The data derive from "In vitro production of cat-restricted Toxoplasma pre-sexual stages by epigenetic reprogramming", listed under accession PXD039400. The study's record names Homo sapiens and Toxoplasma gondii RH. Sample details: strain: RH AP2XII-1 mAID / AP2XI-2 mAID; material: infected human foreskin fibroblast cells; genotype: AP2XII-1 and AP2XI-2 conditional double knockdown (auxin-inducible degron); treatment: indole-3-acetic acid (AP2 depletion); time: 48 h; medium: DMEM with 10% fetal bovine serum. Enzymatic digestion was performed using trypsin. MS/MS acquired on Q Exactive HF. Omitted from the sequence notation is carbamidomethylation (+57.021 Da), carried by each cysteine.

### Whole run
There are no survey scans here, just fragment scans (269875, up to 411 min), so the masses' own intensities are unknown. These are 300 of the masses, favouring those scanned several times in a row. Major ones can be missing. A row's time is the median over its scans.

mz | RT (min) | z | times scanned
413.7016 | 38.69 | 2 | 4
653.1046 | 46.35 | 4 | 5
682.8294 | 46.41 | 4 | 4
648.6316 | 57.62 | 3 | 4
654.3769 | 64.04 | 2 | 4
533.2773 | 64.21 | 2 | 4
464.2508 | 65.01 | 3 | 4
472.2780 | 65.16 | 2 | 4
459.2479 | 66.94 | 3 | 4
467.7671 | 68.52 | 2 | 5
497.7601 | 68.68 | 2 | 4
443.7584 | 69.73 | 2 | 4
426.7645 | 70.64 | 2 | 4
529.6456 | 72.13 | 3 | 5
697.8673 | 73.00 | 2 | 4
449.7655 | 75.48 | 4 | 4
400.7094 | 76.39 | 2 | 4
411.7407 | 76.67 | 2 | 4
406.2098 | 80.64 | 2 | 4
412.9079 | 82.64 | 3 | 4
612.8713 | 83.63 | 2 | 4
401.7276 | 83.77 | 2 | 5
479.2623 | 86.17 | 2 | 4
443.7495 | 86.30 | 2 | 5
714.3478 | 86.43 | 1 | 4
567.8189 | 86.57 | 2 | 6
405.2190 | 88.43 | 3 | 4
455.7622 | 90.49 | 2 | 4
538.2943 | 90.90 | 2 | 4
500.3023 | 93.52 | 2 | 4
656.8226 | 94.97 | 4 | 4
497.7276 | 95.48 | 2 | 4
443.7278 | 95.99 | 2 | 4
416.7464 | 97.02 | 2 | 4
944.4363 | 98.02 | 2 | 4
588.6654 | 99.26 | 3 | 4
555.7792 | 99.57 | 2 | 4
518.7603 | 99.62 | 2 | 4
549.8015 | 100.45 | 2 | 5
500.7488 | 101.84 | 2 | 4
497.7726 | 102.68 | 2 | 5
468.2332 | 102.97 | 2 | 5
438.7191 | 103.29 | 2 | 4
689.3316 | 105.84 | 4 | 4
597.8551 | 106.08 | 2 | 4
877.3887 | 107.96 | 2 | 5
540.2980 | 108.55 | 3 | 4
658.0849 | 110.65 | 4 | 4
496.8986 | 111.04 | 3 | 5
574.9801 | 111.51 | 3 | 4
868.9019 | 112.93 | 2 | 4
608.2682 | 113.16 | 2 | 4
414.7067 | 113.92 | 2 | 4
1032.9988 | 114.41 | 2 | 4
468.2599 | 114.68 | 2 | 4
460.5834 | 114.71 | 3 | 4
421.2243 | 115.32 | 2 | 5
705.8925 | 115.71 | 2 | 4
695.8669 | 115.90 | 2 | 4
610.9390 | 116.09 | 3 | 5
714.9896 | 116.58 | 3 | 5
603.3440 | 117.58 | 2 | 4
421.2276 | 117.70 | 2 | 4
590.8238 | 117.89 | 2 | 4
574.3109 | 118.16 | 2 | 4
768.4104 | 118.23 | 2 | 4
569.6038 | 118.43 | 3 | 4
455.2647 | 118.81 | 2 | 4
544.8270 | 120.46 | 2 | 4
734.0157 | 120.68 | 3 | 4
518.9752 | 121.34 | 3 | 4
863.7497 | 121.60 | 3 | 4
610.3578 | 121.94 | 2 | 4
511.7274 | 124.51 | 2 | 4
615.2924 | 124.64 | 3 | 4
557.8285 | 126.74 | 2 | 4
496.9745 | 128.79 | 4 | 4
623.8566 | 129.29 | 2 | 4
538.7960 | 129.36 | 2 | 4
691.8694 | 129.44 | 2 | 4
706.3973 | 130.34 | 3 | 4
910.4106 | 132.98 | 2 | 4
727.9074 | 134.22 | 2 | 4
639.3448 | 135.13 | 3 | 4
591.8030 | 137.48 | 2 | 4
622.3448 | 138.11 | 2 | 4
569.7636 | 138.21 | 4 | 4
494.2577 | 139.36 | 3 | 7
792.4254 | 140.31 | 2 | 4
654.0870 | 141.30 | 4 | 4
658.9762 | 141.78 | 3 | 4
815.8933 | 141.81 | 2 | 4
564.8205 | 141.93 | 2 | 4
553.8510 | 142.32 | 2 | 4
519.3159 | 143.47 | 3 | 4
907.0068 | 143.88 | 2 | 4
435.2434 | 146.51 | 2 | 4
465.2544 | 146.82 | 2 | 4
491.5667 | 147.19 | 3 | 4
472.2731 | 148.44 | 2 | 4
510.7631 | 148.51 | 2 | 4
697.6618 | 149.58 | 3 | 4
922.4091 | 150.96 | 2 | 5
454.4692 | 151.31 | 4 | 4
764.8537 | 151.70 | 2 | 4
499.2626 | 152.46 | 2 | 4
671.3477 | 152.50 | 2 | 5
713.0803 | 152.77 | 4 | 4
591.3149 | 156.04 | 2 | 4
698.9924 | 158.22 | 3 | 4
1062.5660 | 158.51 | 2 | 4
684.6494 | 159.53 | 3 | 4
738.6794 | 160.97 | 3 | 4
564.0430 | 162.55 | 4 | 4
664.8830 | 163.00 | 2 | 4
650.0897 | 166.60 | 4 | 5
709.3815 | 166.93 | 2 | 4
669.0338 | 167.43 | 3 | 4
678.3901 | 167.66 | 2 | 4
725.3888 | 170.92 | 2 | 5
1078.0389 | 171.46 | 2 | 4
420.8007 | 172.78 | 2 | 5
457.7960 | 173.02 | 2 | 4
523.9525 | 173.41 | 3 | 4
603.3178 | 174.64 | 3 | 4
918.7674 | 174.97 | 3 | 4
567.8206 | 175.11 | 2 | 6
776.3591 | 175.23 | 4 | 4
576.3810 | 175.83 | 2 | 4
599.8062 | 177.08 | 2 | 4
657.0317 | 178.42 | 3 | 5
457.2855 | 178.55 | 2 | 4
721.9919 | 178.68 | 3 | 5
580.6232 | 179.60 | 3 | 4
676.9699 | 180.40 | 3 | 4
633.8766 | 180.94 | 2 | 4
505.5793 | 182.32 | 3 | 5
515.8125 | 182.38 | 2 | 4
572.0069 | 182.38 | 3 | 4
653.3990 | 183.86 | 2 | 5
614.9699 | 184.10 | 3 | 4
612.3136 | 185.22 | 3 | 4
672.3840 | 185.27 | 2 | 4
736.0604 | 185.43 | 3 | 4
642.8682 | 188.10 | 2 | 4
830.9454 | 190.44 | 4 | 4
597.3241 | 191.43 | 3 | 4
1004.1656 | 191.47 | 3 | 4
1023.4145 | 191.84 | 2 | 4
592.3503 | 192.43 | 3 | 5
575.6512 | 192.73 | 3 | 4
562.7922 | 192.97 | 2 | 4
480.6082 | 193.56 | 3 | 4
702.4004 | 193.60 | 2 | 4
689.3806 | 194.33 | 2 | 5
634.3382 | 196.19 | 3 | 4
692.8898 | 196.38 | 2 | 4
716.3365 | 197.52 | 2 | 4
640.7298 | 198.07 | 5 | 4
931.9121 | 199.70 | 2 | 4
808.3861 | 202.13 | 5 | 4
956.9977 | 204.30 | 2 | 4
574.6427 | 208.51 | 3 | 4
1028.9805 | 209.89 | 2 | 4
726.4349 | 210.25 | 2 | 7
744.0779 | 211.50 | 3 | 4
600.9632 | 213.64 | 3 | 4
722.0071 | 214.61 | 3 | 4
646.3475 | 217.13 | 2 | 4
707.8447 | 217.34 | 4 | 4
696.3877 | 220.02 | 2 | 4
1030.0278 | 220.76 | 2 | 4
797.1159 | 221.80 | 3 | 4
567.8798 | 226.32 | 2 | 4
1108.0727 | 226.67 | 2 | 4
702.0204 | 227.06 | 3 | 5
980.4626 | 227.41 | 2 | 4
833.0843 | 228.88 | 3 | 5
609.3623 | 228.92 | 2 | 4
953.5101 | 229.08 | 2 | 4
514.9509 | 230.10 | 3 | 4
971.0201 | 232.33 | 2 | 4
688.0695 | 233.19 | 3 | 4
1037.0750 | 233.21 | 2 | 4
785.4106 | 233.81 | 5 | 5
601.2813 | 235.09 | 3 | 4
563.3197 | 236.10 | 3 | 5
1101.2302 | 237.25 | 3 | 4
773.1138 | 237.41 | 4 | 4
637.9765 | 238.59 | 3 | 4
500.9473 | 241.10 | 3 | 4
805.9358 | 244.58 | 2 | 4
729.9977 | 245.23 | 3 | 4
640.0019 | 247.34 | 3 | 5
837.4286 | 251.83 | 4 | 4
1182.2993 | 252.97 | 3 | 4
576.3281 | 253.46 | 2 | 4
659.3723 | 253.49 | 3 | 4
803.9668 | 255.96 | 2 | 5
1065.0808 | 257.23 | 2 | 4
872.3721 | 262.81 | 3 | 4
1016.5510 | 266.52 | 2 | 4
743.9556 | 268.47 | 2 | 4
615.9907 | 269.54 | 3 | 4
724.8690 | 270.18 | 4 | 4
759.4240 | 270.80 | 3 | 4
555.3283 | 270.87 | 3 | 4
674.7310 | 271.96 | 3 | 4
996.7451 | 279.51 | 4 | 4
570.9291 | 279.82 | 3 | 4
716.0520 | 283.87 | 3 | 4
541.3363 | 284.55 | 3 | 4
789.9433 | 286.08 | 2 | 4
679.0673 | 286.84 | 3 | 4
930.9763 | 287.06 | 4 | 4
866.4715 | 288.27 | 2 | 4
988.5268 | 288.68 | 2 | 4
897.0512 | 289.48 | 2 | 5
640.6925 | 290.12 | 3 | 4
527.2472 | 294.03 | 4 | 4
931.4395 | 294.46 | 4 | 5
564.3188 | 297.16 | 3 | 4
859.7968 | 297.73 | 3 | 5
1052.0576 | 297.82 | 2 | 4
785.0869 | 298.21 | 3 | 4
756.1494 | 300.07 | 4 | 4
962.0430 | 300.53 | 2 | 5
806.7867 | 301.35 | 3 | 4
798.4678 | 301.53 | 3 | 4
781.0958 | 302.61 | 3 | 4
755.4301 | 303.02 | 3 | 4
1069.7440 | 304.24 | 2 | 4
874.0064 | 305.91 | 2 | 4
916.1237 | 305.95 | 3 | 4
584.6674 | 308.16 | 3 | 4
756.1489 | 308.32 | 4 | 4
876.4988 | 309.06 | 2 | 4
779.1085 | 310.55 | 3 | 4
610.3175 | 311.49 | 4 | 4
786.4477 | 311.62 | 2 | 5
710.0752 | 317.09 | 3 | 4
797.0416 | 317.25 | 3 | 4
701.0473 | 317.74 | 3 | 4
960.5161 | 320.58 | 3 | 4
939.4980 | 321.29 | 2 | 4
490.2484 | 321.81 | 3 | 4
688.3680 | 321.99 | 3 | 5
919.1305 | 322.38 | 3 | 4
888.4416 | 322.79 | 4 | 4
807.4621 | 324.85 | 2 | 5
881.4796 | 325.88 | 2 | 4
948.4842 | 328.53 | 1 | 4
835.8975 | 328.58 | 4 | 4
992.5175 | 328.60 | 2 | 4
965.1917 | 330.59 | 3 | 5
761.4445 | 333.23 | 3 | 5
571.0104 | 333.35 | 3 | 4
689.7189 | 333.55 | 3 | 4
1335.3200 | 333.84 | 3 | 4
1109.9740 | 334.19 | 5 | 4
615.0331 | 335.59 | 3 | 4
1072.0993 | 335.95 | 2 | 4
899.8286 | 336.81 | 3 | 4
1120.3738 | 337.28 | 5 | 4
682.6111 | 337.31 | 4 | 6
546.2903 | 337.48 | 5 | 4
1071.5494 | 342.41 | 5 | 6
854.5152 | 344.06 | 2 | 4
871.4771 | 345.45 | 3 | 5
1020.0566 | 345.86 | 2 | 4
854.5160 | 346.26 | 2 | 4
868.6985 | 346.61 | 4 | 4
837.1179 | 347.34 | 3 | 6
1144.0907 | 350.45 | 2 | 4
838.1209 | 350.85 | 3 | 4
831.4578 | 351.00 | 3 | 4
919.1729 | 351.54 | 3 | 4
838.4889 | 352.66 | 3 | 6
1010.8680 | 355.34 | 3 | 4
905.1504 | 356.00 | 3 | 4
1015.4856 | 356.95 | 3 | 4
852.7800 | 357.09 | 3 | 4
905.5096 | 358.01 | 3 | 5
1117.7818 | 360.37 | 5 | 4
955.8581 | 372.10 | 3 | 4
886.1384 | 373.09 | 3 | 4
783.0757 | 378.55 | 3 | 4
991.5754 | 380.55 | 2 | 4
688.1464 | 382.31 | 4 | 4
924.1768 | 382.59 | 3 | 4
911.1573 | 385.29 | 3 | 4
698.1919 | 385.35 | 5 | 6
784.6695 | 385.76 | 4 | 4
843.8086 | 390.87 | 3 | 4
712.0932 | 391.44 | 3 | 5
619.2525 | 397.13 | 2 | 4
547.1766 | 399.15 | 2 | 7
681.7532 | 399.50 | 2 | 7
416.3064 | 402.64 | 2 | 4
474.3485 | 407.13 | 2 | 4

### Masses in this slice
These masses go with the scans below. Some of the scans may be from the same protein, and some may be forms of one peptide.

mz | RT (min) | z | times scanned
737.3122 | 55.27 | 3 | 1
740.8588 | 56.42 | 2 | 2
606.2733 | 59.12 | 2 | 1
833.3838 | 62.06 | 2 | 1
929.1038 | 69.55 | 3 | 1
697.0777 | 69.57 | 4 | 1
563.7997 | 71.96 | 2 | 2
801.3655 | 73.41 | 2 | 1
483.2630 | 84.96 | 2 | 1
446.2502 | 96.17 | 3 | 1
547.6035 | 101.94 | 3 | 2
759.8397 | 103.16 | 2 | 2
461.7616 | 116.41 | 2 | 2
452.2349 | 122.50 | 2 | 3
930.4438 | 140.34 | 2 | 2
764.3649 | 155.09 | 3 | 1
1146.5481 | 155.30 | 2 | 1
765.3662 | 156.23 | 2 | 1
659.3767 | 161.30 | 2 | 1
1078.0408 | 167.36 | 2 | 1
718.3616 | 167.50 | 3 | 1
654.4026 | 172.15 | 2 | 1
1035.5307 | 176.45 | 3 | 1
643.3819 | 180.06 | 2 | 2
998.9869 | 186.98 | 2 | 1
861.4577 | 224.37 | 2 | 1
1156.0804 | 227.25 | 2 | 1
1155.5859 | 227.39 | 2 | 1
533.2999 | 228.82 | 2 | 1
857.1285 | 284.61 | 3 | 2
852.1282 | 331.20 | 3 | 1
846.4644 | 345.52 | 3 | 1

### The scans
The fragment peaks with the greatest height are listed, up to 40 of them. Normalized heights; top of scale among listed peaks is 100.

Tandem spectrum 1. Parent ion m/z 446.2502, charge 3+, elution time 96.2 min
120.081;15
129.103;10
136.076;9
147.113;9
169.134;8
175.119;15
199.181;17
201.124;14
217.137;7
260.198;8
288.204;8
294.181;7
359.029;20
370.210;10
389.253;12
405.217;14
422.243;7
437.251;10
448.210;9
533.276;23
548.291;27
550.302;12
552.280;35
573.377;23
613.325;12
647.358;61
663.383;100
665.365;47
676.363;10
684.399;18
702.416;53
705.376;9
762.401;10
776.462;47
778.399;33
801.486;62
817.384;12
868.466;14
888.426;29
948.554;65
What each peak is: 147.113: y1 +K, 389.253: y3 +NK, 573.377: y5 +AL, 702.416: y6 +E, 801.486: y7 +V, 948.554: y8 +F, 129.103: y1-H2O, 684.399: y6-H2O, 120.081: imm F
Peptide candidates:
- VASMFVEALNKK (confidence 99%)
Source protein: Carbamoyl phosphate synthetase II (BN1205_030630, B9QN40, Toxoplasma gondii)

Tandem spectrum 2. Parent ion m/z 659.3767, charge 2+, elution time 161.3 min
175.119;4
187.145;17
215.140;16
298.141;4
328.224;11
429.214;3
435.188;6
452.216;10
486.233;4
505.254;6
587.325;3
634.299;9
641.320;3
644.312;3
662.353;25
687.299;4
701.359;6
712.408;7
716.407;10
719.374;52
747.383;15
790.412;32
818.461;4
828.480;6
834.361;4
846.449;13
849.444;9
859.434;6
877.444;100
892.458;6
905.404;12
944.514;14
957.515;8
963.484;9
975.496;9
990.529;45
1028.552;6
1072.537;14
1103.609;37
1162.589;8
What each peak is: 452.216: y3 +W[+31.9898]SK, 662.353: y5 +PL, 719.374: y6 +G, 790.412: y7 +A, 877.444: y8 +S, 990.529: y9 +I, 1103.609: y10 +L, 215.140: b2 +TI, 328.224: b3 +L, 435.188: y3-NH3, 701.359: y6-H2O, 859.434: y8-H2O, 187.145: a2, 429.214: internal PLW[+31.9898], 486.233: internal GPLW[+31.9898]
Peptide candidates:
- TILISAGPLW[+31.9898]SK (confidence 90%)
Source protein: Carbamoyl phosphate synthetase II (BN1205_030630, B9QN40, Toxoplasma gondii)

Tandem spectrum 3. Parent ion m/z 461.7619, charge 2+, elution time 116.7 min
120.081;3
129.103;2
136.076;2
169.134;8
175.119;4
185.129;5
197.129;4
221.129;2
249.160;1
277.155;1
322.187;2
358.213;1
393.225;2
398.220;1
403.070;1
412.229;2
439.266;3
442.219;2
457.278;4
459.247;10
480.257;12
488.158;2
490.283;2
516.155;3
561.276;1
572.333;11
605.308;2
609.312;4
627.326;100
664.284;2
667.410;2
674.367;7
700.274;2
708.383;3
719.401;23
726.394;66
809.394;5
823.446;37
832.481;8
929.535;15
What each peak is: 175.119: y1 +R, 393.225: y3 +FA, 480.257: y4 +S, 627.326: y5 +F, 726.394: y6 +V, 823.446: y7 +P, 412.229: y7²⁺, 197.129: b2 +VP, 609.312: y5-H2O, 708.383: y6-H2O, 169.134: a2, 120.081: imm F
Peptide candidates:
- VPVFSFAR (confidence 99%)
Source protein: Carbamoyl phosphate synthetase II (BN1205_030630, B9QN40, Toxoplasma gondii)
Likely also present: KQVTPLFIHFR (3+), giving 322.187: y2, 457.278: b4, 459.247: y3, 572.333: y4, 719.401: y5, 832.481: y6, 929.535: y7

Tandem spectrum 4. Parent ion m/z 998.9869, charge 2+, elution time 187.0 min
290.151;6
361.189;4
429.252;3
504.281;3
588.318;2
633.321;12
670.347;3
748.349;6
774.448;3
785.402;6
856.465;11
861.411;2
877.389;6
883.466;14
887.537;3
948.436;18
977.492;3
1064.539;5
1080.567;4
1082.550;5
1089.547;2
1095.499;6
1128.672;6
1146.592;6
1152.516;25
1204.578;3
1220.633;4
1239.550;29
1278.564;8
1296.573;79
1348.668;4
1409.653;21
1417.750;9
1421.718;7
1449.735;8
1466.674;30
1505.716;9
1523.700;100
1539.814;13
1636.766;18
What each peak is: 504.281: y4, 633.321: y5 +E, 748.349: y6 +D, 877.389: y7 +E, 948.436: y8 +A, 1095.499: y9 +F, 1152.516: y10 +G, 1239.550: y11 +S, 1296.573: y12 +G, 1409.653: y13 +L, 1466.674: y14 +G, 1523.700: y15 +G, 1636.766: y16 +L, 290.151: b3 +AAF, 361.189: b4 +A, 588.318: b7 +LGG, 1278.564: y12-H2O
Peptide candidates:
- AAFALGGLGSGFAEDEETVR (confidence 99%)
Source protein: Carbamoyl phosphate synthetase II (BN1205_030630, B9QN40, Toxoplasma gondii)

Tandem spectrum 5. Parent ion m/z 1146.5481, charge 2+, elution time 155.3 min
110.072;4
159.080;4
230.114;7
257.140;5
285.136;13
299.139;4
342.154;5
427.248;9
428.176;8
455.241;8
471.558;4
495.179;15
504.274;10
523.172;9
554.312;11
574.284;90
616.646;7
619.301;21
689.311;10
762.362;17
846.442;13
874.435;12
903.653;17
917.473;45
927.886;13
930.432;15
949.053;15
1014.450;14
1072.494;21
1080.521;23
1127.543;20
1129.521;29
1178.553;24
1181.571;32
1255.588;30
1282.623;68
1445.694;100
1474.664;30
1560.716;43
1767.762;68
What each peak is: 574.284: y5, 689.311: y6 +D, 285.136: b2 +HF, 342.154: b3 +G, 455.241: b4 +I, 554.312: b5 +V, 1014.450: b9, 1127.543: b10 +I, 1255.588: b11 +Q, 619.301: b11-H2O²⁺, 257.140: a2, 427.248: a4, 428.176: internal PNSE, 110.072: imm H
Peptide candidates:
- HFGIVGECNIQYALDPNSEK at M+1 (confidence 90%)
Source protein: Carbamoyl phosphate synthetase II (BN1205_030630, B9QN40, Toxoplasma gondii)

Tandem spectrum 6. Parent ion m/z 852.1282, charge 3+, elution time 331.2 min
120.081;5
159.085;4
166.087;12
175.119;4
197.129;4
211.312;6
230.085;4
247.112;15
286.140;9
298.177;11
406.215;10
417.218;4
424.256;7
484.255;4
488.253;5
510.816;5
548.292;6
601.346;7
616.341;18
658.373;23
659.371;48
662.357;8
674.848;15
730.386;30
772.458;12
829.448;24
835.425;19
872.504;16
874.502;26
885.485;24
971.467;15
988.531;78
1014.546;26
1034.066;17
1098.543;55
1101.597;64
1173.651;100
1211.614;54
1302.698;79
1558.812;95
What each peak is: 406.215: y3 +CVK, 484.255: y8²⁺, 1098.543: y9 +M, 1211.614: y10 +L, 674.848: y11²⁺ +H, 1558.812: y13 +PI, 247.112: b2 +VM[+15.9949], 417.218: b4 +IG, 488.253: b5 +A, 835.425: y7-NH3, 424.256: b5-CH4SO, 298.177: internal PVT, 120.081: imm F
Peptide candidates:
- VM[+15.9949]IGAPVTPLPIHLMDLSFVCVK at M+1 (confidence 90%)
Source protein: Carbamoyl phosphate synthetase II (BN1205_030630, B9QN40, Toxoplasma gondii)

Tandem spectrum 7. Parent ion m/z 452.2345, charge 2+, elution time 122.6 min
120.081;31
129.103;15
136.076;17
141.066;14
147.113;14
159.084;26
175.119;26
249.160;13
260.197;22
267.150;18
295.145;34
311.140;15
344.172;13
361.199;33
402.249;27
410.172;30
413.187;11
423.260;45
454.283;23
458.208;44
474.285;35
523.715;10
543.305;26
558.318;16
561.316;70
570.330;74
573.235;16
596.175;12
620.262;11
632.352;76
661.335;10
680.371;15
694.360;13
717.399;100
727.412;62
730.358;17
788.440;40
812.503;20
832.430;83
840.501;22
What each peak is: 147.113: y1 +K, 260.197: y2 +I, 423.260: y3 +Y, 570.330: y4 +F, 717.399: y5 +F, 832.430: y6 +D, 129.103: y1-H2O, 410.172: internal DFF, 458.208: internal FFY, 573.235: internal DFFY, 120.081: imm F, 136.076: imm Y
Peptide candidates:
- ADFFYIK (confidence 99%)
Source protein: Carbamoyl phosphate synthetase II (BN1205_030630, B9QN40, Toxoplasma gondii)

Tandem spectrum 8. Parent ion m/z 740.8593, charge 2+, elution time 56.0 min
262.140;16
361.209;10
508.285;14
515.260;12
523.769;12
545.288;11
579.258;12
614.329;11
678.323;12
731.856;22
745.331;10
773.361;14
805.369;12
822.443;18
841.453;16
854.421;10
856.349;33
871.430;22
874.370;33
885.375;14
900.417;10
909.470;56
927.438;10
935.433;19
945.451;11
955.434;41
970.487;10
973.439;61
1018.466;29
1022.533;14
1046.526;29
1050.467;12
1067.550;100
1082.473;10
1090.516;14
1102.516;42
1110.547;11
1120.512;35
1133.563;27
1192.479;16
What each peak is: 262.140: y2 +DK, 361.209: y3 +V, 822.443: y7, 909.470: y8 +S, 1046.526: y9 +H, 523.769: y9²⁺, 1133.563: y10 +S, 874.370: b8, 973.439: b9 +V, 1120.512: b10 +F, 515.260: y9-NH3²⁺, 955.434: b9-H2O, 945.451: a9, 731.856: p-H2O²⁺
Peptide candidates:
- EAFSHSSQVFVDK (confidence 99%)
Source protein: Carbamoyl phosphate synthetase II (BN1205_030630, B9QN40, Toxoplasma gondii)

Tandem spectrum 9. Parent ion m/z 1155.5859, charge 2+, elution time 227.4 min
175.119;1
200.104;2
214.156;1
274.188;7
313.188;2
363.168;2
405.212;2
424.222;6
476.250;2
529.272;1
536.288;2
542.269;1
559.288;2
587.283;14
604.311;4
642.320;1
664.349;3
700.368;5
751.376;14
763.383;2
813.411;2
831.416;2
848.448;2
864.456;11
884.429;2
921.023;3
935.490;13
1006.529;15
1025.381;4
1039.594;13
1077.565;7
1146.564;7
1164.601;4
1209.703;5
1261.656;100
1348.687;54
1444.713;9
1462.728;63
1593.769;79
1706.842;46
What each peak is: 175.119: y1 +R, 274.188: y2 +V, 536.288: y4 +FD, 664.349: y5 +Q, 751.376: y6 +S, 864.456: y7 +L, 935.490: y8 +A, 1006.529: y9 +A, 1077.565: y10 +A, 1164.601: y11 +S, 1261.656: y12 +P, 1348.687: y13 +S, 1462.728: y14 +N, 1593.769: y15 +M, 1706.842: y16 +L, 313.188: b3 +QIA, 604.311: b5 +QY, 1146.564: b10, 1444.713: y14-H2O, 424.222: b4-NH3, 587.283: b5-NH3, 700.368: b6-NH3, 831.416: b7-NH3, 214.156: a2, 200.104: internal AQ, 363.168: internal AQY, 405.212: internal QYL, 476.250: internal IAQY
Peptide candidates:
- QIAQYLMNSPSAAALSQFDVR (confidence 99%)
Source protein: Carbamoyl phosphate synthetase II (BN1205_030630, B9QN40, Toxoplasma gondii)

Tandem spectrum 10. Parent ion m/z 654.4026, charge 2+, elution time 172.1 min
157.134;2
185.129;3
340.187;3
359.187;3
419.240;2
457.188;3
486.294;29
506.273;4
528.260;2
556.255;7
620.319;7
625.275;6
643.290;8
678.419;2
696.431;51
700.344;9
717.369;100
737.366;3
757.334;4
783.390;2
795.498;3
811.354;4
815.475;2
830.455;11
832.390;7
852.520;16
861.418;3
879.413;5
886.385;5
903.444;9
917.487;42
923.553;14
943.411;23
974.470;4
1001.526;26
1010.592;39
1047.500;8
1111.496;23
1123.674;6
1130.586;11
What each peak is: 486.294: y4, 696.431: y6 +PL, 795.498: y7 +V, 852.520: y8 +G, 923.553: y9 +A, 1010.592: y10 +S, 1123.674: y11 +I, 185.129: b2 +AL, 678.419: y6-H2O, 157.134: a2, 340.187: internal PLE
Peptide candidates:
- ALISAGVPLPLEK (confidence 99%)
Source protein: Carbamoyl phosphate synthetase II (BN1205_030630, B9QN40, Toxoplasma gondii)

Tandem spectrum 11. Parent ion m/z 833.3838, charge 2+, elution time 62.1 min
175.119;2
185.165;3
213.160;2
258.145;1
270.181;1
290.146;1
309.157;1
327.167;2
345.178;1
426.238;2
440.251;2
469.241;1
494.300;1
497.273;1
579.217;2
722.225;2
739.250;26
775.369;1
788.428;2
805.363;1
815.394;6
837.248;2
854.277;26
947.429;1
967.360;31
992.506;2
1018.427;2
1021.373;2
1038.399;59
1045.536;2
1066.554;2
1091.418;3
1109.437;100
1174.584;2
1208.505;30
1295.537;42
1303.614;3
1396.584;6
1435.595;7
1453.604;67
What each peak is: 175.119: y1 +R, 290.146: y2 +D, 579.217: y4 +CE, 739.250: y5 +C, 854.277: y6 +D, 967.360: y7 +I, 1038.399: y8 +A, 1109.437: y9 +A, 1208.505: y10 +V, 1295.537: y11 +S, 1396.584: y12 +T, 1453.604: y13 +G, 213.160: b2 +IV, 270.181: b3 +G, 722.225: y5-NH3, 837.248: y6-NH3, 1021.373: y8-NH3, 1091.418: y9-H2O, 1435.595: y13-H2O, 440.251: b5-H2O, 185.165: a2, 258.145: internal VGT, 345.178: internal VGTS
Peptide candidates:
- IVGTSVAAIDCCEDR (confidence 99%)
Source protein: Carbamoyl phosphate synthetase II (BN1205_030630, B9QN40, Toxoplasma gondii)

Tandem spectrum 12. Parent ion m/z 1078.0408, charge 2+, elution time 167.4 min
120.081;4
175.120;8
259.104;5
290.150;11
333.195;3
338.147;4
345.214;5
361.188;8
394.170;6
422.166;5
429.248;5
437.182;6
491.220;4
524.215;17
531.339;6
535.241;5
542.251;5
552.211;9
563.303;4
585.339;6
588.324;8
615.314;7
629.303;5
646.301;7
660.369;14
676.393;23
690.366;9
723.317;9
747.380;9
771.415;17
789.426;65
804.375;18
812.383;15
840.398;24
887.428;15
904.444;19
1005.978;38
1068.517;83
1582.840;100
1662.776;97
What each peak is: 175.120: y1 +R, 531.339: y4 +TVR, 660.369: y5 +E, 789.426: y6 +E, 904.444: y7 +D, 840.398: y16²⁺, 1005.978: y19²⁺ +FAL, 290.150: b3 +AAF, 361.188: b4 +A, 588.324: b7 +LGG, 771.415: y6-H2O, 887.428: y7-NH3, 646.301: y11-NH3²⁺, 1662.776: y16-NH3, 333.195: a4, 1068.517: p-NH3²⁺, 120.081: imm F
Peptide candidates:
- AAFALGGLGSGFAEDEETVRR at M+2 (confidence 99%)
Source protein: Carbamoyl phosphate synthetase II (BN1205_030630, B9QN40, Toxoplasma gondii)

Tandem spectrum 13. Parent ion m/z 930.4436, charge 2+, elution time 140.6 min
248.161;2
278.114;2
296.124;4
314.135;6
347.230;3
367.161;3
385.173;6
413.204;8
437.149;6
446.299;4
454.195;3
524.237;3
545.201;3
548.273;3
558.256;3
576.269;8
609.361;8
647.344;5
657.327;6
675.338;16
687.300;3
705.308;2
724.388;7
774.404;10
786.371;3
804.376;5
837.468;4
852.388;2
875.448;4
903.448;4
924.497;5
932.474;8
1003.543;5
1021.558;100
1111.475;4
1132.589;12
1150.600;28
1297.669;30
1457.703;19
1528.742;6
What each peak is: 248.161: y2 +TK, 347.230: y3 +V, 446.299: y4 +V, 609.361: y5 +Y, 724.388: y6 +D, 837.468: y7 +L, 924.497: y8 +S, 1021.558: y9 +P, 1150.600: y10 +E, 1297.669: y11 +F, 1457.703: y12 +C, 1528.742: y13 +A, 1003.543: y9-H2O, 1132.589: y10-H2O, 314.135: b3-H2O, 385.173: b4-H2O, 545.201: b5-H2O, 413.204: internal PSLD, 437.149: internal CFE, 576.269: internal PSLDY, 675.338: internal PSLDYV
Peptide candidates:
- ETTACFEPSLDYVVTK (confidence 99%)
Source protein: Carbamoyl phosphate synthetase II (BN1205_030630, B9QN40, Toxoplasma gondii)

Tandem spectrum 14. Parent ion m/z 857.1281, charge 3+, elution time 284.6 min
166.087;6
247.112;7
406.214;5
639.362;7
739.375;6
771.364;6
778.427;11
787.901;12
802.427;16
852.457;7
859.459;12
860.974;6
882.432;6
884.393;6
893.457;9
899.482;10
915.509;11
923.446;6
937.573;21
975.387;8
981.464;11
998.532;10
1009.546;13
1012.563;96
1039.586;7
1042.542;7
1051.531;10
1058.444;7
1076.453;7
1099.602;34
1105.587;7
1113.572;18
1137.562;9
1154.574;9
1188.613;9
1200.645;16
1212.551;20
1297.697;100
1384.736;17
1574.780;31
What each peak is: 406.214: y3 +CVK, 739.375: y6 +SFV, 852.457: y7 +L, 1574.780: y13, 787.901: y13²⁺, 1105.587: y20²⁺, 247.112: b2 +VM[+15.9949], 859.459: b16²⁺
Peptide candidates:
- VM[+15.9949]IGAPVTPLPIHLM[+15.9949]DLSFVCVK (confidence 90%)
Source protein: Carbamoyl phosphate synthetase II (BN1205_030630, B9QN40, Toxoplasma gondii)

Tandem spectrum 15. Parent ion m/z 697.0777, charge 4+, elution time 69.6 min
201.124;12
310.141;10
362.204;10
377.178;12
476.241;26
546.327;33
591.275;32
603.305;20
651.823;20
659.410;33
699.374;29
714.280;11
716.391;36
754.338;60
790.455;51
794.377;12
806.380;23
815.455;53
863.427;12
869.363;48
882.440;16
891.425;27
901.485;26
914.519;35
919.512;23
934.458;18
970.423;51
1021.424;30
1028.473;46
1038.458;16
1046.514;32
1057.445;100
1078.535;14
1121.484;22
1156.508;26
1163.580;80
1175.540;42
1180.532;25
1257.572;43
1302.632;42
What each peak is: 377.178: y3 +SDR, 476.241: y4 +V, 591.275: y5 +D, 754.338: y6 +Y, 869.363: y7 +D, 970.423: y8 +T, 1057.445: y9 +S, 1156.508: y10 +V, 1257.572: y11 +T, 201.124: b2 +SL, 603.305: b6, 716.391: b7 +I, 815.455: b8 +V, 914.519: b9 +V, 1302.632: b12 +NCN, 651.823: b12²⁺, 806.380: b15-H2O²⁺
Peptide candidates:
- SLGHHAIVVNCNPETVSTDYDVSDR (confidence 99%)
Source protein: Carbamoyl phosphate synthetase II (BN1205_030630, B9QN40, Toxoplasma gondii)
Likely also present: EVDEQMLAIQSK (2+), giving 362.204: y3, 546.327: y5, 659.410: y6, 790.455: y7

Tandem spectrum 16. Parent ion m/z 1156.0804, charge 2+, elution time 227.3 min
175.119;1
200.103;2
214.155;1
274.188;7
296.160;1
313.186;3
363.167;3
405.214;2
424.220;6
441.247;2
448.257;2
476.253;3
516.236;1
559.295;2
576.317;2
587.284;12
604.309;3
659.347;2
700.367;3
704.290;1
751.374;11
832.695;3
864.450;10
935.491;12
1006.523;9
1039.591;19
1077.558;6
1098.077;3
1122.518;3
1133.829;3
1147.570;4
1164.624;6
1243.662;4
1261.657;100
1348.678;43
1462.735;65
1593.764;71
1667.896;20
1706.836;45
What each peak is: 175.119: y1 +R, 274.188: y2 +V, 751.374: y6, 864.450: y7 +L, 935.491: y8 +A, 1006.523: y9 +A, 1077.558: y10 +A, 1164.624: y11 +S, 1261.657: y12 +P, 1348.678: y13 +S, 1462.735: y14 +N, 1593.764: y15 +M, 1706.836: y16 +L, 313.186: b3 +QIA, 441.247: b4 +Q, 604.309: b5 +Y, 1147.570: y11-NH3, 1243.662: y12-H2O, 296.160: b3-NH3, 424.220: b4-NH3, 587.284: b5-NH3, 700.367: b6-NH3, 214.155: a2, 576.317: a5, 200.103: internal AQ, 363.167: internal AQY, 405.214: internal QYL, 476.253: internal IAQY
Peptide candidates:
- QIAQYLMNSPSAAALSQFDVR at M+1 (confidence 99%)
Source protein: Carbamoyl phosphate synthetase II (BN1205_030630, B9QN40, Toxoplasma gondii)

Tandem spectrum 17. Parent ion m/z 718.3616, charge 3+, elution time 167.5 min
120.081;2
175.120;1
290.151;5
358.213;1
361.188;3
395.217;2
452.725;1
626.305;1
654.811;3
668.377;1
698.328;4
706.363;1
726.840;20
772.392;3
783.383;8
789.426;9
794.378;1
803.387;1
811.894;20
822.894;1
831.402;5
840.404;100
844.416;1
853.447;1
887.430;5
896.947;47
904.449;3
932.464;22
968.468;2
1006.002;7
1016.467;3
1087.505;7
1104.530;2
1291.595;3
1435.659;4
Compared with scan 4, this peptide measures about 156.10 Da heavier. Recurring here: scan 4's b3 and b4. Shifted by that mass: that scan's y5 to 789.426 (y6 here), y6 to 904.449 (y7 here), y8 to 1104.530 (y9 here).
What each peak is: 175.120: y1 +R, 789.426: y6, 395.217: y6²⁺, 904.449: y7 +D, 452.725: y7²⁺, 1104.530: y9 +AE, 626.305: y10²⁺ +F, 654.811: y11²⁺ +G, 698.328: y12²⁺ +S, 726.840: y13²⁺ +G, 783.383: y14²⁺ +L, 811.894: y15²⁺ +G, 840.404: y16²⁺ +G, 896.947: y17²⁺ +L, 932.464: y18²⁺ +A, 1006.002: y19²⁺ +F, 290.151: b3 +AAF, 361.188: b4 +A, 772.392: y6-NH3, 887.430: y7-NH3, 1016.467: y8-NH3, 1087.505: y9-NH3, 1291.595: y11-NH3, 1435.659: y13-NH3, 803.387: y15-NH3²⁺, 831.402: y16-H2O²⁺, 120.081: imm F
Peptide candidates:
- AAFALGGLGSGFAEDEETVRR (confidence 99%)
Source protein: Carbamoyl phosphate synthetase II (BN1205_030630, B9QN40, Toxoplasma gondii)

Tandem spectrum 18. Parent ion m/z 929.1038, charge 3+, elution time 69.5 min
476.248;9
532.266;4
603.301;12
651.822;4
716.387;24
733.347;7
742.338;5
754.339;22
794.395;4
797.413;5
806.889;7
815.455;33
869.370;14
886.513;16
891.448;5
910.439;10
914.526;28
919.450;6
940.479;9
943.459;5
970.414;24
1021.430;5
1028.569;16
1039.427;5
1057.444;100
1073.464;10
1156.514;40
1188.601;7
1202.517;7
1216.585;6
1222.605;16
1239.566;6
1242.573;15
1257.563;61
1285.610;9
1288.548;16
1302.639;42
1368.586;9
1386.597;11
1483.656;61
The same neutral mass as scan 15, at another charge and at about the same time. Recurring here: scan 15's b12²⁺, y4, y6, y7, y8, y9, y10 and y11.
What each peak is: 476.248: y4, 754.339: y6 +YD, 869.370: y7 +D, 970.414: y8 +T, 1057.444: y9 +S, 1156.514: y10 +V, 1257.563: y11 +T, 1386.597: y12 +E, 1483.656: y13 +P, 742.338: y13²⁺, 532.266: b5, 603.301: b6 +A, 716.387: b7 +I, 815.455: b8 +V, 914.526: b9 +V, 1028.569: b10 +N, 1188.601: b11 +C, 1302.639: b12 +N, 651.822: b12²⁺, 1039.427: y9-H2O, 1239.566: y11-H2O, 1368.586: y12-H2O, 1285.610: b12-NH3, 806.889: b15-NH3²⁺
Peptide candidates:
- SLGHHAIVVNCNPETVSTDYDVSDR (confidence 99%)
Source protein: Carbamoyl phosphate synthetase II (BN1205_030630, B9QN40, Toxoplasma gondii)

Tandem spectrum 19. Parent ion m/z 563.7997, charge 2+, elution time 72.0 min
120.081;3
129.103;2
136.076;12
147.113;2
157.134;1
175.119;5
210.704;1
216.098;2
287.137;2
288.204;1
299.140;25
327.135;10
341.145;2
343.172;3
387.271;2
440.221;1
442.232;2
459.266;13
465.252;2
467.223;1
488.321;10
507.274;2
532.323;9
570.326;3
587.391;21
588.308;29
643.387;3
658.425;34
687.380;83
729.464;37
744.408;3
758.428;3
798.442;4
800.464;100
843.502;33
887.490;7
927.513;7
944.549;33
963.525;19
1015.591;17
What each peak is: 175.119: y1 +R, 459.266: y4 +VNA, 588.308: y5 +E, 687.380: y6 +V, 800.464: y7 +I, 963.525: y8 +Y, 327.135: b2 +YY, 440.221: b3 +I, 343.172: y3-NH3, 299.140: a2, 442.232: internal VEVN, 136.076: imm Y
Peptide candidates:
- YYIVEVNAR (confidence 99%)
Source protein: Carbamoyl phosphate synthetase II (BN1205_030630, B9QN40, Toxoplasma gondii)

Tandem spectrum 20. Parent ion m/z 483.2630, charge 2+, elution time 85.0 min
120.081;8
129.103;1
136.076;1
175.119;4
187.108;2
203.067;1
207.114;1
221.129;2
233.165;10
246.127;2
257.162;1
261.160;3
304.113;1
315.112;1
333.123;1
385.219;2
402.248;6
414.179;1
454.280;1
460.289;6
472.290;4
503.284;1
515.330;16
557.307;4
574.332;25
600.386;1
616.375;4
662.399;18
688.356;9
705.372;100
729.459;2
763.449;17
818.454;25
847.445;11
What each peak is: 175.119: y1 +R, 460.289: y4 +SVV, 574.332: y5 +N, 705.372: y6 +M, 818.454: y7 +L, 261.160: b2 +FL, 257.162: y2-NH3, 557.307: y5-NH3, 233.165: a2, 187.108: internal SV, 315.112: internal MNS-H2O, 333.123: internal MNS, 120.081: imm F
Peptide candidates:
- FLMNSVVR (confidence 85%)
Source protein: Carbamoyl phosphate synthetase II (BN1205_030630, B9QN40, Toxoplasma gondii)

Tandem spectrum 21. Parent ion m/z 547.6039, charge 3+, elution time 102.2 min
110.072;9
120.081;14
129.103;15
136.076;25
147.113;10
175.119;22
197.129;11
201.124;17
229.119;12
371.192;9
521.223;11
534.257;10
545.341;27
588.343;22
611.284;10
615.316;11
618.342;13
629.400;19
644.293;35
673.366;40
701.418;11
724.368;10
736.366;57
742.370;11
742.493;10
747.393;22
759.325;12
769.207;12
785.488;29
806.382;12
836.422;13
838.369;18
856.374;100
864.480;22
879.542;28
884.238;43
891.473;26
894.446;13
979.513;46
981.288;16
What each peak is: 175.119: y1 +R, 644.293: y5, 759.325: y6 +D, 856.374: y7 +P, 229.119: b2 +VE, 838.369: y7-H2O, 201.124: a2, 110.072: imm H
Peptide candidates:
- VEMVINVPDSMNHR (confidence 90%)
Source protein: Carbamoyl phosphate synthetase II (BN1205_030630, B9QN40, Toxoplasma gondii)

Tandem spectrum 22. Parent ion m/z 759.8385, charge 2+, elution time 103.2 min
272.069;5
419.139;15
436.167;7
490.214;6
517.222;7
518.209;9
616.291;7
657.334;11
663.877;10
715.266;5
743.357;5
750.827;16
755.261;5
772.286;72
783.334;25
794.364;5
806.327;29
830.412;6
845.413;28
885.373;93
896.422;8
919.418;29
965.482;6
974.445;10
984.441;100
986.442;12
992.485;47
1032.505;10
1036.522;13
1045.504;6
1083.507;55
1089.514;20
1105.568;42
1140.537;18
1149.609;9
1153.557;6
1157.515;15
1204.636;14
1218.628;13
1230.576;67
What each peak is: 715.266: y5, 772.286: y6 +G, 885.373: y7 +L, 984.441: y8 +V, 1083.507: y9 +V, 1230.576: y10 +F, 436.167: b3 +QCF, 755.261: y6-NH3, 272.069: b2-NH3, 419.139: b3-NH3, 517.222: b4-H2O, 518.209: b4-NH3, 616.291: b5-H2O, 750.827: p-H2O²⁺
Peptide candidates:
- QCFVVLGCGCYR (confidence 99%)
Source protein: Carbamoyl phosphate synthetase II (BN1205_030630, B9QN40, Toxoplasma gondii)
Likely also present: GMDQGLLGMCPGER (2+), giving 806.327: y7, 919.418: y8, 1032.505: y9, 1089.514: y10

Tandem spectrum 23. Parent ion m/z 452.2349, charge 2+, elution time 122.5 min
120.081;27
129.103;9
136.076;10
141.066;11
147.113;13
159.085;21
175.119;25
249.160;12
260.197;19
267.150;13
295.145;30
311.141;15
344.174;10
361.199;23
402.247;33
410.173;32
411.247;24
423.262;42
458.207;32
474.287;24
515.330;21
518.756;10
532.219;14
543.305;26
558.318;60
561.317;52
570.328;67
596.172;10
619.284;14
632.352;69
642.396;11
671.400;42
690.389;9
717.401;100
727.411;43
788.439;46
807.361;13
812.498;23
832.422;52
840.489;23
Same precursor as scan 7 and at about the same time. Shared peaks include that scan's y1, y2, y3, y4, y5 and y6.
What each peak is: 147.113: y1 +K, 260.197: y2 +I, 423.262: y3 +Y, 570.328: y4 +F, 717.401: y5 +F, 832.422: y6 +D, 129.103: y1-H2O, 410.173: internal DFF, 458.207: internal FFY, 120.081: imm F, 136.076: imm Y
Peptide candidates:
- ADFFYIK (confidence 99%)
Source protein: Carbamoyl phosphate synthetase II (BN1205_030630, B9QN40, Toxoplasma gondii)

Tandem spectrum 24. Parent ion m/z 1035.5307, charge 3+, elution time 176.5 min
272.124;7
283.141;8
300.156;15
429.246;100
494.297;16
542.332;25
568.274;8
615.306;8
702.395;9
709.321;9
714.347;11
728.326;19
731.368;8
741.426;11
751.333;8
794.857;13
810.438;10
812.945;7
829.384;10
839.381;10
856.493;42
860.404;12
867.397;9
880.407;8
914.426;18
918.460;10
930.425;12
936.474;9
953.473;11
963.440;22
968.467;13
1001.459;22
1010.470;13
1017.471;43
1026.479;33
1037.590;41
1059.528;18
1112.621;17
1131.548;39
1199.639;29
What each peak is: 429.246: y4, 542.332: y5 +L, 1112.621: y11, 1199.639: y12 +S, 300.156: b3 +GEI, 731.368: b7, 953.473: b18²⁺, 1037.590: y10-H2O, 714.347: b7-NH3, 283.141: internal PGQ
Peptide candidates:
- GEIVNFAISEHVENAGTHSGDATLILPGQK (confidence 60%)
Source protein: Carbamoyl phosphate synthetase II (BN1205_030630, B9QN40, Toxoplasma gondii), if the peptide is right

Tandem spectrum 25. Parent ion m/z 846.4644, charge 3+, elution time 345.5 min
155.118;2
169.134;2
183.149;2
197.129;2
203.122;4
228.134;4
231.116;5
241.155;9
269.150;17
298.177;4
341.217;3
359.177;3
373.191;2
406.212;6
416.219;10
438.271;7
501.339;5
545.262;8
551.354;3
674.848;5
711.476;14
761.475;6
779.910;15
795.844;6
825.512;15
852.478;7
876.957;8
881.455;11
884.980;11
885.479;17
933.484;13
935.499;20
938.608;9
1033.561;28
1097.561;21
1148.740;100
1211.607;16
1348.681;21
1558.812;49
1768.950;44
What each peak is: 406.212: y3 +CVK, 1211.607: y10, 1348.681: y11 +H, 674.848: y11²⁺, 1558.812: y13 +PI, 779.910: y13²⁺, 1768.950: y15 +PL, 884.980: y15²⁺, 935.499: y16²⁺ +T, 1033.561: y18²⁺ +PV, 231.116: b2 +VM, 203.122: a2, 169.134: internal PV-CO, 197.129: internal PV, 298.177: internal PVT, 359.177: internal VCV, 373.191: internal MIGA, 885.479: y15²⁺+i
Peptide candidates:
- VMIGAPVTPLPIHLMDLSFVCVK (confidence 90%)
Source protein: Carbamoyl phosphate synthetase II (BN1205_030630, B9QN40, Toxoplasma gondii)

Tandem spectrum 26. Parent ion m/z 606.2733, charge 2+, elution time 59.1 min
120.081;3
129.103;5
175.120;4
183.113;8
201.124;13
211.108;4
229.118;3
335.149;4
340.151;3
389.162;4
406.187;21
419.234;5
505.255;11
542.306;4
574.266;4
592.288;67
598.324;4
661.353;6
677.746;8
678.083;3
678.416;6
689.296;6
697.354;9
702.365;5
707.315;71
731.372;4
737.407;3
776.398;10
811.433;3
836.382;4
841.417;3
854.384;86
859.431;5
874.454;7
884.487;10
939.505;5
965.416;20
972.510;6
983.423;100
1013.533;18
What each peak is: 175.120: y1 +R, 335.149: y2 +C, 406.187: y3 +A, 505.255: y4 +V, 592.288: y5 +S, 707.315: y6 +D, 854.384: y7 +F, 983.423: y8 +E, 229.118: b2 +EV, 389.162: y3-NH3, 965.416: y8-H2O, 211.108: b2-H2O, 340.151: b3-H2O, 201.124: a2, 120.081: imm F
Peptide candidates:
- EVEFDSVACR (confidence 99%)
Source protein: Carbamoyl phosphate synthetase II (BN1205_030630, B9QN40, Toxoplasma gondii)

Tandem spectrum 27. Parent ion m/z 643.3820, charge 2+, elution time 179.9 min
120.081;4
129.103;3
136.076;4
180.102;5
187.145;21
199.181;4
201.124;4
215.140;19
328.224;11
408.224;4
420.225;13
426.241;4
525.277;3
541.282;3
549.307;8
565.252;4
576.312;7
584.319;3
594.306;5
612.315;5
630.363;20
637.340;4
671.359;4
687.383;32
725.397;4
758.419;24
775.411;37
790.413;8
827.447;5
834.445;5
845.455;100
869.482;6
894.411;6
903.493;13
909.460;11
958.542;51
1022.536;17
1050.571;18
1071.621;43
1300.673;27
Compared with scan 2, this peptide measures about 31.99 Da lighter. The peaks in common include scan 2's b2 and b3. Shifted by that mass: scan 2's y3 to 420.225, y5 to 630.363, y6 to 687.383, y7 to 758.419, y8 to 845.455.
What each peak is: 420.225: y3 +WSK, 630.363: y5 +PL, 687.383: y6 +G, 758.419: y7 +A, 845.455: y8 +S, 958.542: y9 +I, 1071.621: y10 +L, 215.140: b2 +TI, 328.224: b3 +L, 129.103: y1-H2O, 827.447: y8-H2O, 187.145: a2, 201.124: internal IS
Peptide candidates:
- TILISAGPLWSK (confidence 99%)
Source protein: Carbamoyl phosphate synthetase II (BN1205_030630, B9QN40, Toxoplasma gondii)

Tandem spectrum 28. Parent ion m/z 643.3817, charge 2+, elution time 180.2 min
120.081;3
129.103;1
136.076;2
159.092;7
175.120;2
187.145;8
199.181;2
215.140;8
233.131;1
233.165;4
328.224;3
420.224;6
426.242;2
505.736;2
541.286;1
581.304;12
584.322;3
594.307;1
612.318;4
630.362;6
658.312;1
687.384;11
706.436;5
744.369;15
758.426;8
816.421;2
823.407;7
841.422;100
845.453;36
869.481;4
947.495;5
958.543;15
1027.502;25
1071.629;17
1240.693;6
The same precursor as scan 27 and at about the same time. Recurring here: that scan's b3, y3, y5, y6, y7, y8, y9 and y10.
What each peak is: 420.224: y3 +WSK, 630.362: y5 +PL, 687.384: y6 +G, 758.426: y7 +A, 845.453: y8 +S, 958.543: y9 +I, 1071.629: y10 +L, 215.140: b2 +TI, 328.224: b3 +L, 129.103: y1-H2O, 187.145: a2, 159.092: imm W
Peptide candidates:
- TILISAGPLWSK (confidence 99%)
Source protein: Carbamoyl phosphate synthetase II (BN1205_030630, B9QN40, Toxoplasma gondii)

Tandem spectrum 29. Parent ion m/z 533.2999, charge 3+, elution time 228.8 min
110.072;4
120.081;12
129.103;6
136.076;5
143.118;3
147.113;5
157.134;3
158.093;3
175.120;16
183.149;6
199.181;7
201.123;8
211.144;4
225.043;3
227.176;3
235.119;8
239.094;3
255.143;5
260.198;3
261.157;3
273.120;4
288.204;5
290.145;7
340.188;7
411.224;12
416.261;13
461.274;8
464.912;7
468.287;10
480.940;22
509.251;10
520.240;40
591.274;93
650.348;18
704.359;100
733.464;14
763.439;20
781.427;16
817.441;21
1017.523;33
What each peak is: 175.120: y1 +R, 290.145: y2 +D, 520.240: y4 +TE, 591.274: y5 +A, 704.359: y6 +I, 817.441: y7 +I, 1017.523: y9 +EA, 227.176: b2 +IL, 468.287: b5 +GSP, 158.093: y1-NH3, 273.120: y2-NH3, 763.439: b8-H2O, 199.181: a2, 183.149: internal PI-CO, 211.144: internal PI, 340.188: internal PIE, 411.224: internal PIEA
Peptide candidates:
- ILGSPIEAIIATEDR (confidence 99%)
Source protein: Carbamoyl phosphate synthetase II (BN1205_030630, B9QN40, Toxoplasma gondii)

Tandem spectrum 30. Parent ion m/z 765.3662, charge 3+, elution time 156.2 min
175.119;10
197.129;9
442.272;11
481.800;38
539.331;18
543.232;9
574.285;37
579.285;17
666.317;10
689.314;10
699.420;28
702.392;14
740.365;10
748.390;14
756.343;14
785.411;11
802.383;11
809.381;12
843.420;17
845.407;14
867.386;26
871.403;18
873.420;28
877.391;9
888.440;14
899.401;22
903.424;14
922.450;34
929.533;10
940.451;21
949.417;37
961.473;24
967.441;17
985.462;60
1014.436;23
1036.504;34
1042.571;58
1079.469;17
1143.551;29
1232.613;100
What each peak is: 574.285: y5, 689.314: y6 +D, 802.383: y7 +L, 873.420: y8 +A, 1036.504: y9 +Y, 740.365: b7, 1014.436: b9 +CN, 899.401: b16-NH3²⁺
Peptide candidates:
- HFGIVGECNIQYALDPNSEK at M+3 (confidence 80%)
- HFGIVGECNIQ[+0.9840]YALDPNSEK at M+2 (confidence 10%)
Source protein: Carbamoyl phosphate synthetase II (BN1205_030630, B9QN40, Toxoplasma gondii)

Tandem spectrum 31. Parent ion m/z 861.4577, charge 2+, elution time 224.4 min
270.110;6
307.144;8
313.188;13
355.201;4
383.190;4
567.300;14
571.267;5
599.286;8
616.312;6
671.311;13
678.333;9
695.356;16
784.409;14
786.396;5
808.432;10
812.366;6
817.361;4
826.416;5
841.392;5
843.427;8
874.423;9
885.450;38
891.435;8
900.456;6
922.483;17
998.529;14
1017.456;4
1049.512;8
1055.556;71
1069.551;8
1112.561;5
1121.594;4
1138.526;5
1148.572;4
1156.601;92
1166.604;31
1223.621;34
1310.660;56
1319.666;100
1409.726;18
What each peak is: 307.144: y2 +CK, 567.300: y4 +FI, 695.356: y5 +Q, 808.432: y6 +I, 922.483: y7 +N, 1069.551: y8 +F, 1166.604: y9 +P, 1223.621: y10 +G, 1310.660: y11 +S, 1409.726: y12 +V, 313.188: b3 +ALQ, 678.333: y5-NH3
Peptide candidates:
- ALQVSGPFNIQFICK (confidence 99%)
Source protein: Carbamoyl phosphate synthetase II (BN1205_030630, B9QN40, Toxoplasma gondii)
Likely also present: EASIYTGITLGEYFR (2+), giving 671.311: y5, 885.450: y7, 998.529: y8, 1055.556: y9, 1156.601: y10, 1319.666: y11

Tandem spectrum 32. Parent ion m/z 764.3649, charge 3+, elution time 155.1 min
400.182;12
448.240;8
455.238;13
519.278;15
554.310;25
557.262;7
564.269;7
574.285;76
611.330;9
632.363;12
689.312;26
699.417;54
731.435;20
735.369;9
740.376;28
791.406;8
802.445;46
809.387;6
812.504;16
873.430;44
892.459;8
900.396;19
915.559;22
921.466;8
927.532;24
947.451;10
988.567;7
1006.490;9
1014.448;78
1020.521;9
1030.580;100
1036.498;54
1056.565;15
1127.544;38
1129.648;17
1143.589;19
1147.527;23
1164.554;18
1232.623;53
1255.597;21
What each peak is: 574.285: y5, 689.312: y6 +D, 873.430: y8 +AL, 1036.498: y9 +Y, 1164.554: y10 +Q, 455.238: b4, 554.310: b5 +V, 611.330: b6 +G, 740.376: b7 +E, 900.396: b8 +C, 1014.448: b9 +N, 1127.544: b10 +I, 564.269: b10²⁺, 1255.597: b11 +Q, 557.262: y5-NH3, 1147.527: y10-NH3
Peptide candidates:
- HFGIVGECNIQYALDPNSEK (confidence 99%)
Source protein: Carbamoyl phosphate synthetase II (BN1205_030630, B9QN40, Toxoplasma gondii)
Likely also present: LGNDVDLAVLAAETK (2+), giving 400.182: b4, 448.240: y4, 519.278: y5, 632.363: y6, 731.435: y7, 915.559: y9, 1030.580: y10, 1129.648: y11

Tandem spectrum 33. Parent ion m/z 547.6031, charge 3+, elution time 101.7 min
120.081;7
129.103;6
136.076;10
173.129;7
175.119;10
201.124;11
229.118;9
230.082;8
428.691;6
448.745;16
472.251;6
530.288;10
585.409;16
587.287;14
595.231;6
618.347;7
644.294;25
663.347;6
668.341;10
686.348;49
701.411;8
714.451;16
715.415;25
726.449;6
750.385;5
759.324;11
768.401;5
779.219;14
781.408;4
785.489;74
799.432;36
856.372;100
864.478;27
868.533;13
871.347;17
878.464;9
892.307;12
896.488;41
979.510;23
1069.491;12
Same precursor as scan 21 and at about the same time. Shared peaks include scan 21's b2, y1, y5, y6 and y7.
What each peak is: 175.119: y1 +R, 644.294: y5, 759.324: y6 +D, 856.372: y7 +P, 428.691: y7²⁺, 1069.491: y9 +NV, 229.118: b2 +VE, 686.348: b6, 668.341: b6-H2O, 768.401: b7-NH3, 864.478: b8-H2O, 201.124: a2
Peptide candidates:
- VEMVINVPDSMNHR (confidence 99%)
Source protein: Carbamoyl phosphate synthetase II (BN1205_030630, B9QN40, Toxoplasma gondii)

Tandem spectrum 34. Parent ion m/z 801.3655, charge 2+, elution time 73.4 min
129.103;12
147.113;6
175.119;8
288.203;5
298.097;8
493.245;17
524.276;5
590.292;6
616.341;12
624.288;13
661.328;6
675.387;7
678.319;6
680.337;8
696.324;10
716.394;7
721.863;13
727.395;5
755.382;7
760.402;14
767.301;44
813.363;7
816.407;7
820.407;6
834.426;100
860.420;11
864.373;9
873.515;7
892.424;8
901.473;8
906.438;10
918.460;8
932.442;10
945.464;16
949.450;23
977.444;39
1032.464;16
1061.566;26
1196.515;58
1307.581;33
What each peak is: 147.113: y1 +K, 493.245: y5, 624.288: y6 +M, 834.426: y8 +PL, 949.450: y9 +D, 1196.515: y11 +SC, 767.301: b6, 977.444: b8 +PL, 129.103: y1-H2O, 816.407: y8-H2O
Peptide candidates:
- KFESCDPLMGSAMK at M+1 (confidence 90%)
Source protein: Carbamoyl phosphate synthetase II (BN1205_030630, B9QN40, Toxoplasma gondii)

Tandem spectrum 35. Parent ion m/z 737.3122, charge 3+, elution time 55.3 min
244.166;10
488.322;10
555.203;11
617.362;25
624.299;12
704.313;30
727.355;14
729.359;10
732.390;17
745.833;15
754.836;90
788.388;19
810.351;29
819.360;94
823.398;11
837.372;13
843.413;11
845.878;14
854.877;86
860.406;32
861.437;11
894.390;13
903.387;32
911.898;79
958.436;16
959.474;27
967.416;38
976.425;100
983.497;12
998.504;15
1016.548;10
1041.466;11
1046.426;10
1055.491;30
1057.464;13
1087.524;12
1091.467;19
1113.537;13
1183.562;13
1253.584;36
What each peak is: 488.322: y4, 617.362: y5 +E, 732.390: y6 +D, 861.437: y7 +E, 624.299: y10²⁺ +RDD, 704.313: y11²⁺ +C, 754.836: y12²⁺ +T, 819.360: y13²⁺ +E, 854.877: y14²⁺ +A, 911.898: y15²⁺ +N, 976.425: y16²⁺ +E, 745.833: y12-H2O²⁺, 810.351: y13-H2O²⁺, 845.878: y14-H2O²⁺, 903.387: y15-NH3²⁺, 967.416: y16-H2O²⁺, 555.203: b5-H2O
Peptide candidates:
- EEENAETCRDDEDESLLR (confidence 99%)
Source protein: Carbamoyl phosphate synthetase II (BN1205_030630, B9QN40, Toxoplasma gondii)

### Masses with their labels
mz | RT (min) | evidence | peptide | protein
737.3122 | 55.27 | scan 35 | EEENAETCRDDEDESLLR | Carbamoyl phosphate synthetase II (B9QN40)
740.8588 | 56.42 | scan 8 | EAFSHSSQVFVDK | Carbamoyl phosphate synthetase II (B9QN40)
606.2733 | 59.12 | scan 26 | EVEFDSVACR | Carbamoyl phosphate synthetase II (B9QN40)
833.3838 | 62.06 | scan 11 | IVGTSVAAIDCCEDR | Carbamoyl phosphate synthetase II (B9QN40)
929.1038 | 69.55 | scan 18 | SLGHHAIVVNCNPETVSTDYDVSDR | Carbamoyl phosphate synthetase II (B9QN40)
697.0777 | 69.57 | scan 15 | SLGHHAIVVNCNPETVSTDYDVSDR | Carbamoyl phosphate synthetase II (B9QN40)
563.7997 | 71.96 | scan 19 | YYIVEVNAR | Carbamoyl phosphate synthetase II (B9QN40)
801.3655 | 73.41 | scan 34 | KFESCDPLMGSAMK at M+1 | Carbamoyl phosphate synthetase II (B9QN40)
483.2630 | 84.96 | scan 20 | FLMNSVVR | Carbamoyl phosphate synthetase II (B9QN40)
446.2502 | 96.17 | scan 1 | VASMFVEALNKK | Carbamoyl phosphate synthetase II (B9QN40)
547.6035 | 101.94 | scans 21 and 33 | VEMVINVPDSMNHR | Carbamoyl phosphate synthetase II (B9QN40)
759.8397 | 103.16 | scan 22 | QCFVVLGCGCYR | Carbamoyl phosphate synthetase II (B9QN40)
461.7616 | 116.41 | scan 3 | VPVFSFAR | Carbamoyl phosphate synthetase II (B9QN40)
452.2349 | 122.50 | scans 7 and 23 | ADFFYIK | Carbamoyl phosphate synthetase II (B9QN40)
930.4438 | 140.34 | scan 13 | ETTACFEPSLDYVVTK | Carbamoyl phosphate synthetase II (B9QN40)
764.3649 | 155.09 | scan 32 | HFGIVGECNIQYALDPNSEK | Carbamoyl phosphate synthetase II (B9QN40)
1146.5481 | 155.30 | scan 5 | HFGIVGECNIQYALDPNSEK at M+1 | Carbamoyl phosphate synthetase II (B9QN40)
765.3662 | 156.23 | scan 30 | HFGIVGECNIQYALDPNSEK at M+3 (uncertain) | Carbamoyl phosphate synthetase II (B9QN40)
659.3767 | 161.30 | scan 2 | TILISAGPLW[+31.9898]SK | Carbamoyl phosphate synthetase II (B9QN40)
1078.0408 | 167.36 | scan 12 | AAFALGGLGSGFAEDEETVRR at M+2 | Carbamoyl phosphate synthetase II (B9QN40)
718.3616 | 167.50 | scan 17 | AAFALGGLGSGFAEDEETVRR | Carbamoyl phosphate synthetase II (B9QN40)
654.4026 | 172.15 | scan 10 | ALISAGVPLPLEK | Carbamoyl phosphate synthetase II (B9QN40)
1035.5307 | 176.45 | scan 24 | GEIVNFAISEHVENAGTHSGDATLILPGQK (uncertain) | Carbamoyl phosphate synthetase II (B9QN40), if the peptide is right
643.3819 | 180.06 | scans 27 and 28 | TILISAGPLWSK | Carbamoyl phosphate synthetase II (B9QN40)
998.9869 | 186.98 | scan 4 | AAFALGGLGSGFAEDEETVR | Carbamoyl phosphate synthetase II (B9QN40)
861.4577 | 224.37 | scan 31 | ALQVSGPFNIQFICK | Carbamoyl phosphate synthetase II (B9QN40)
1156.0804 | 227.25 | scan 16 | QIAQYLMNSPSAAALSQFDVR at M+1 | Carbamoyl phosphate synthetase II (B9QN40)
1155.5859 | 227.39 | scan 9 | QIAQYLMNSPSAAALSQFDVR | Carbamoyl phosphate synthetase II (B9QN40)
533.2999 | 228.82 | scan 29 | ILGSPIEAIIATEDR | Carbamoyl phosphate synthetase II (B9QN40)
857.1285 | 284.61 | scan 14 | VM[+15.9949]IGAPVTPLPIHLM[+15.9949]DLSFVCVK | Carbamoyl phosphate synthetase II (B9QN40)
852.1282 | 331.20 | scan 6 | VM[+15.9949]IGAPVTPLPIHLMDLSFVCVK at M+1 | Carbamoyl phosphate synthetase II (B9QN40)
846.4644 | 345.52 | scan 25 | VMIGAPVTPLPIHLMDLSFVCVK | Carbamoyl phosphate synthetase II (B9QN40)

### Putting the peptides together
- Scans 1, 2, 3, 4, 5, 6, 7, 8, 9, 10, 11, 12, 13, 14, 15, 16, 17, 18, 19, 20, 21, 22, 23, 25, 26, 27, 28, 29, 30, 31, 32, 33, 34 and 35: 23 peptides of Carbamoyl phosphate synthetase II (BN1205_030630, B9QN40, Toxoplasma gondii). These scans cover residues 590-604, 645-665, 669-681, 747-775, 814-829, 837-850, 993-999, 1007-1027, 1089-1106, 1127-1138, 1158-1182, 1228-1242, 1328-1337, 1386-1400, 1435-1465, 1497-1509, 1511-1522, 1548-1555, 1627-1640 and 1665-1676 of its 1699 residues. Scan 24 may belong here too.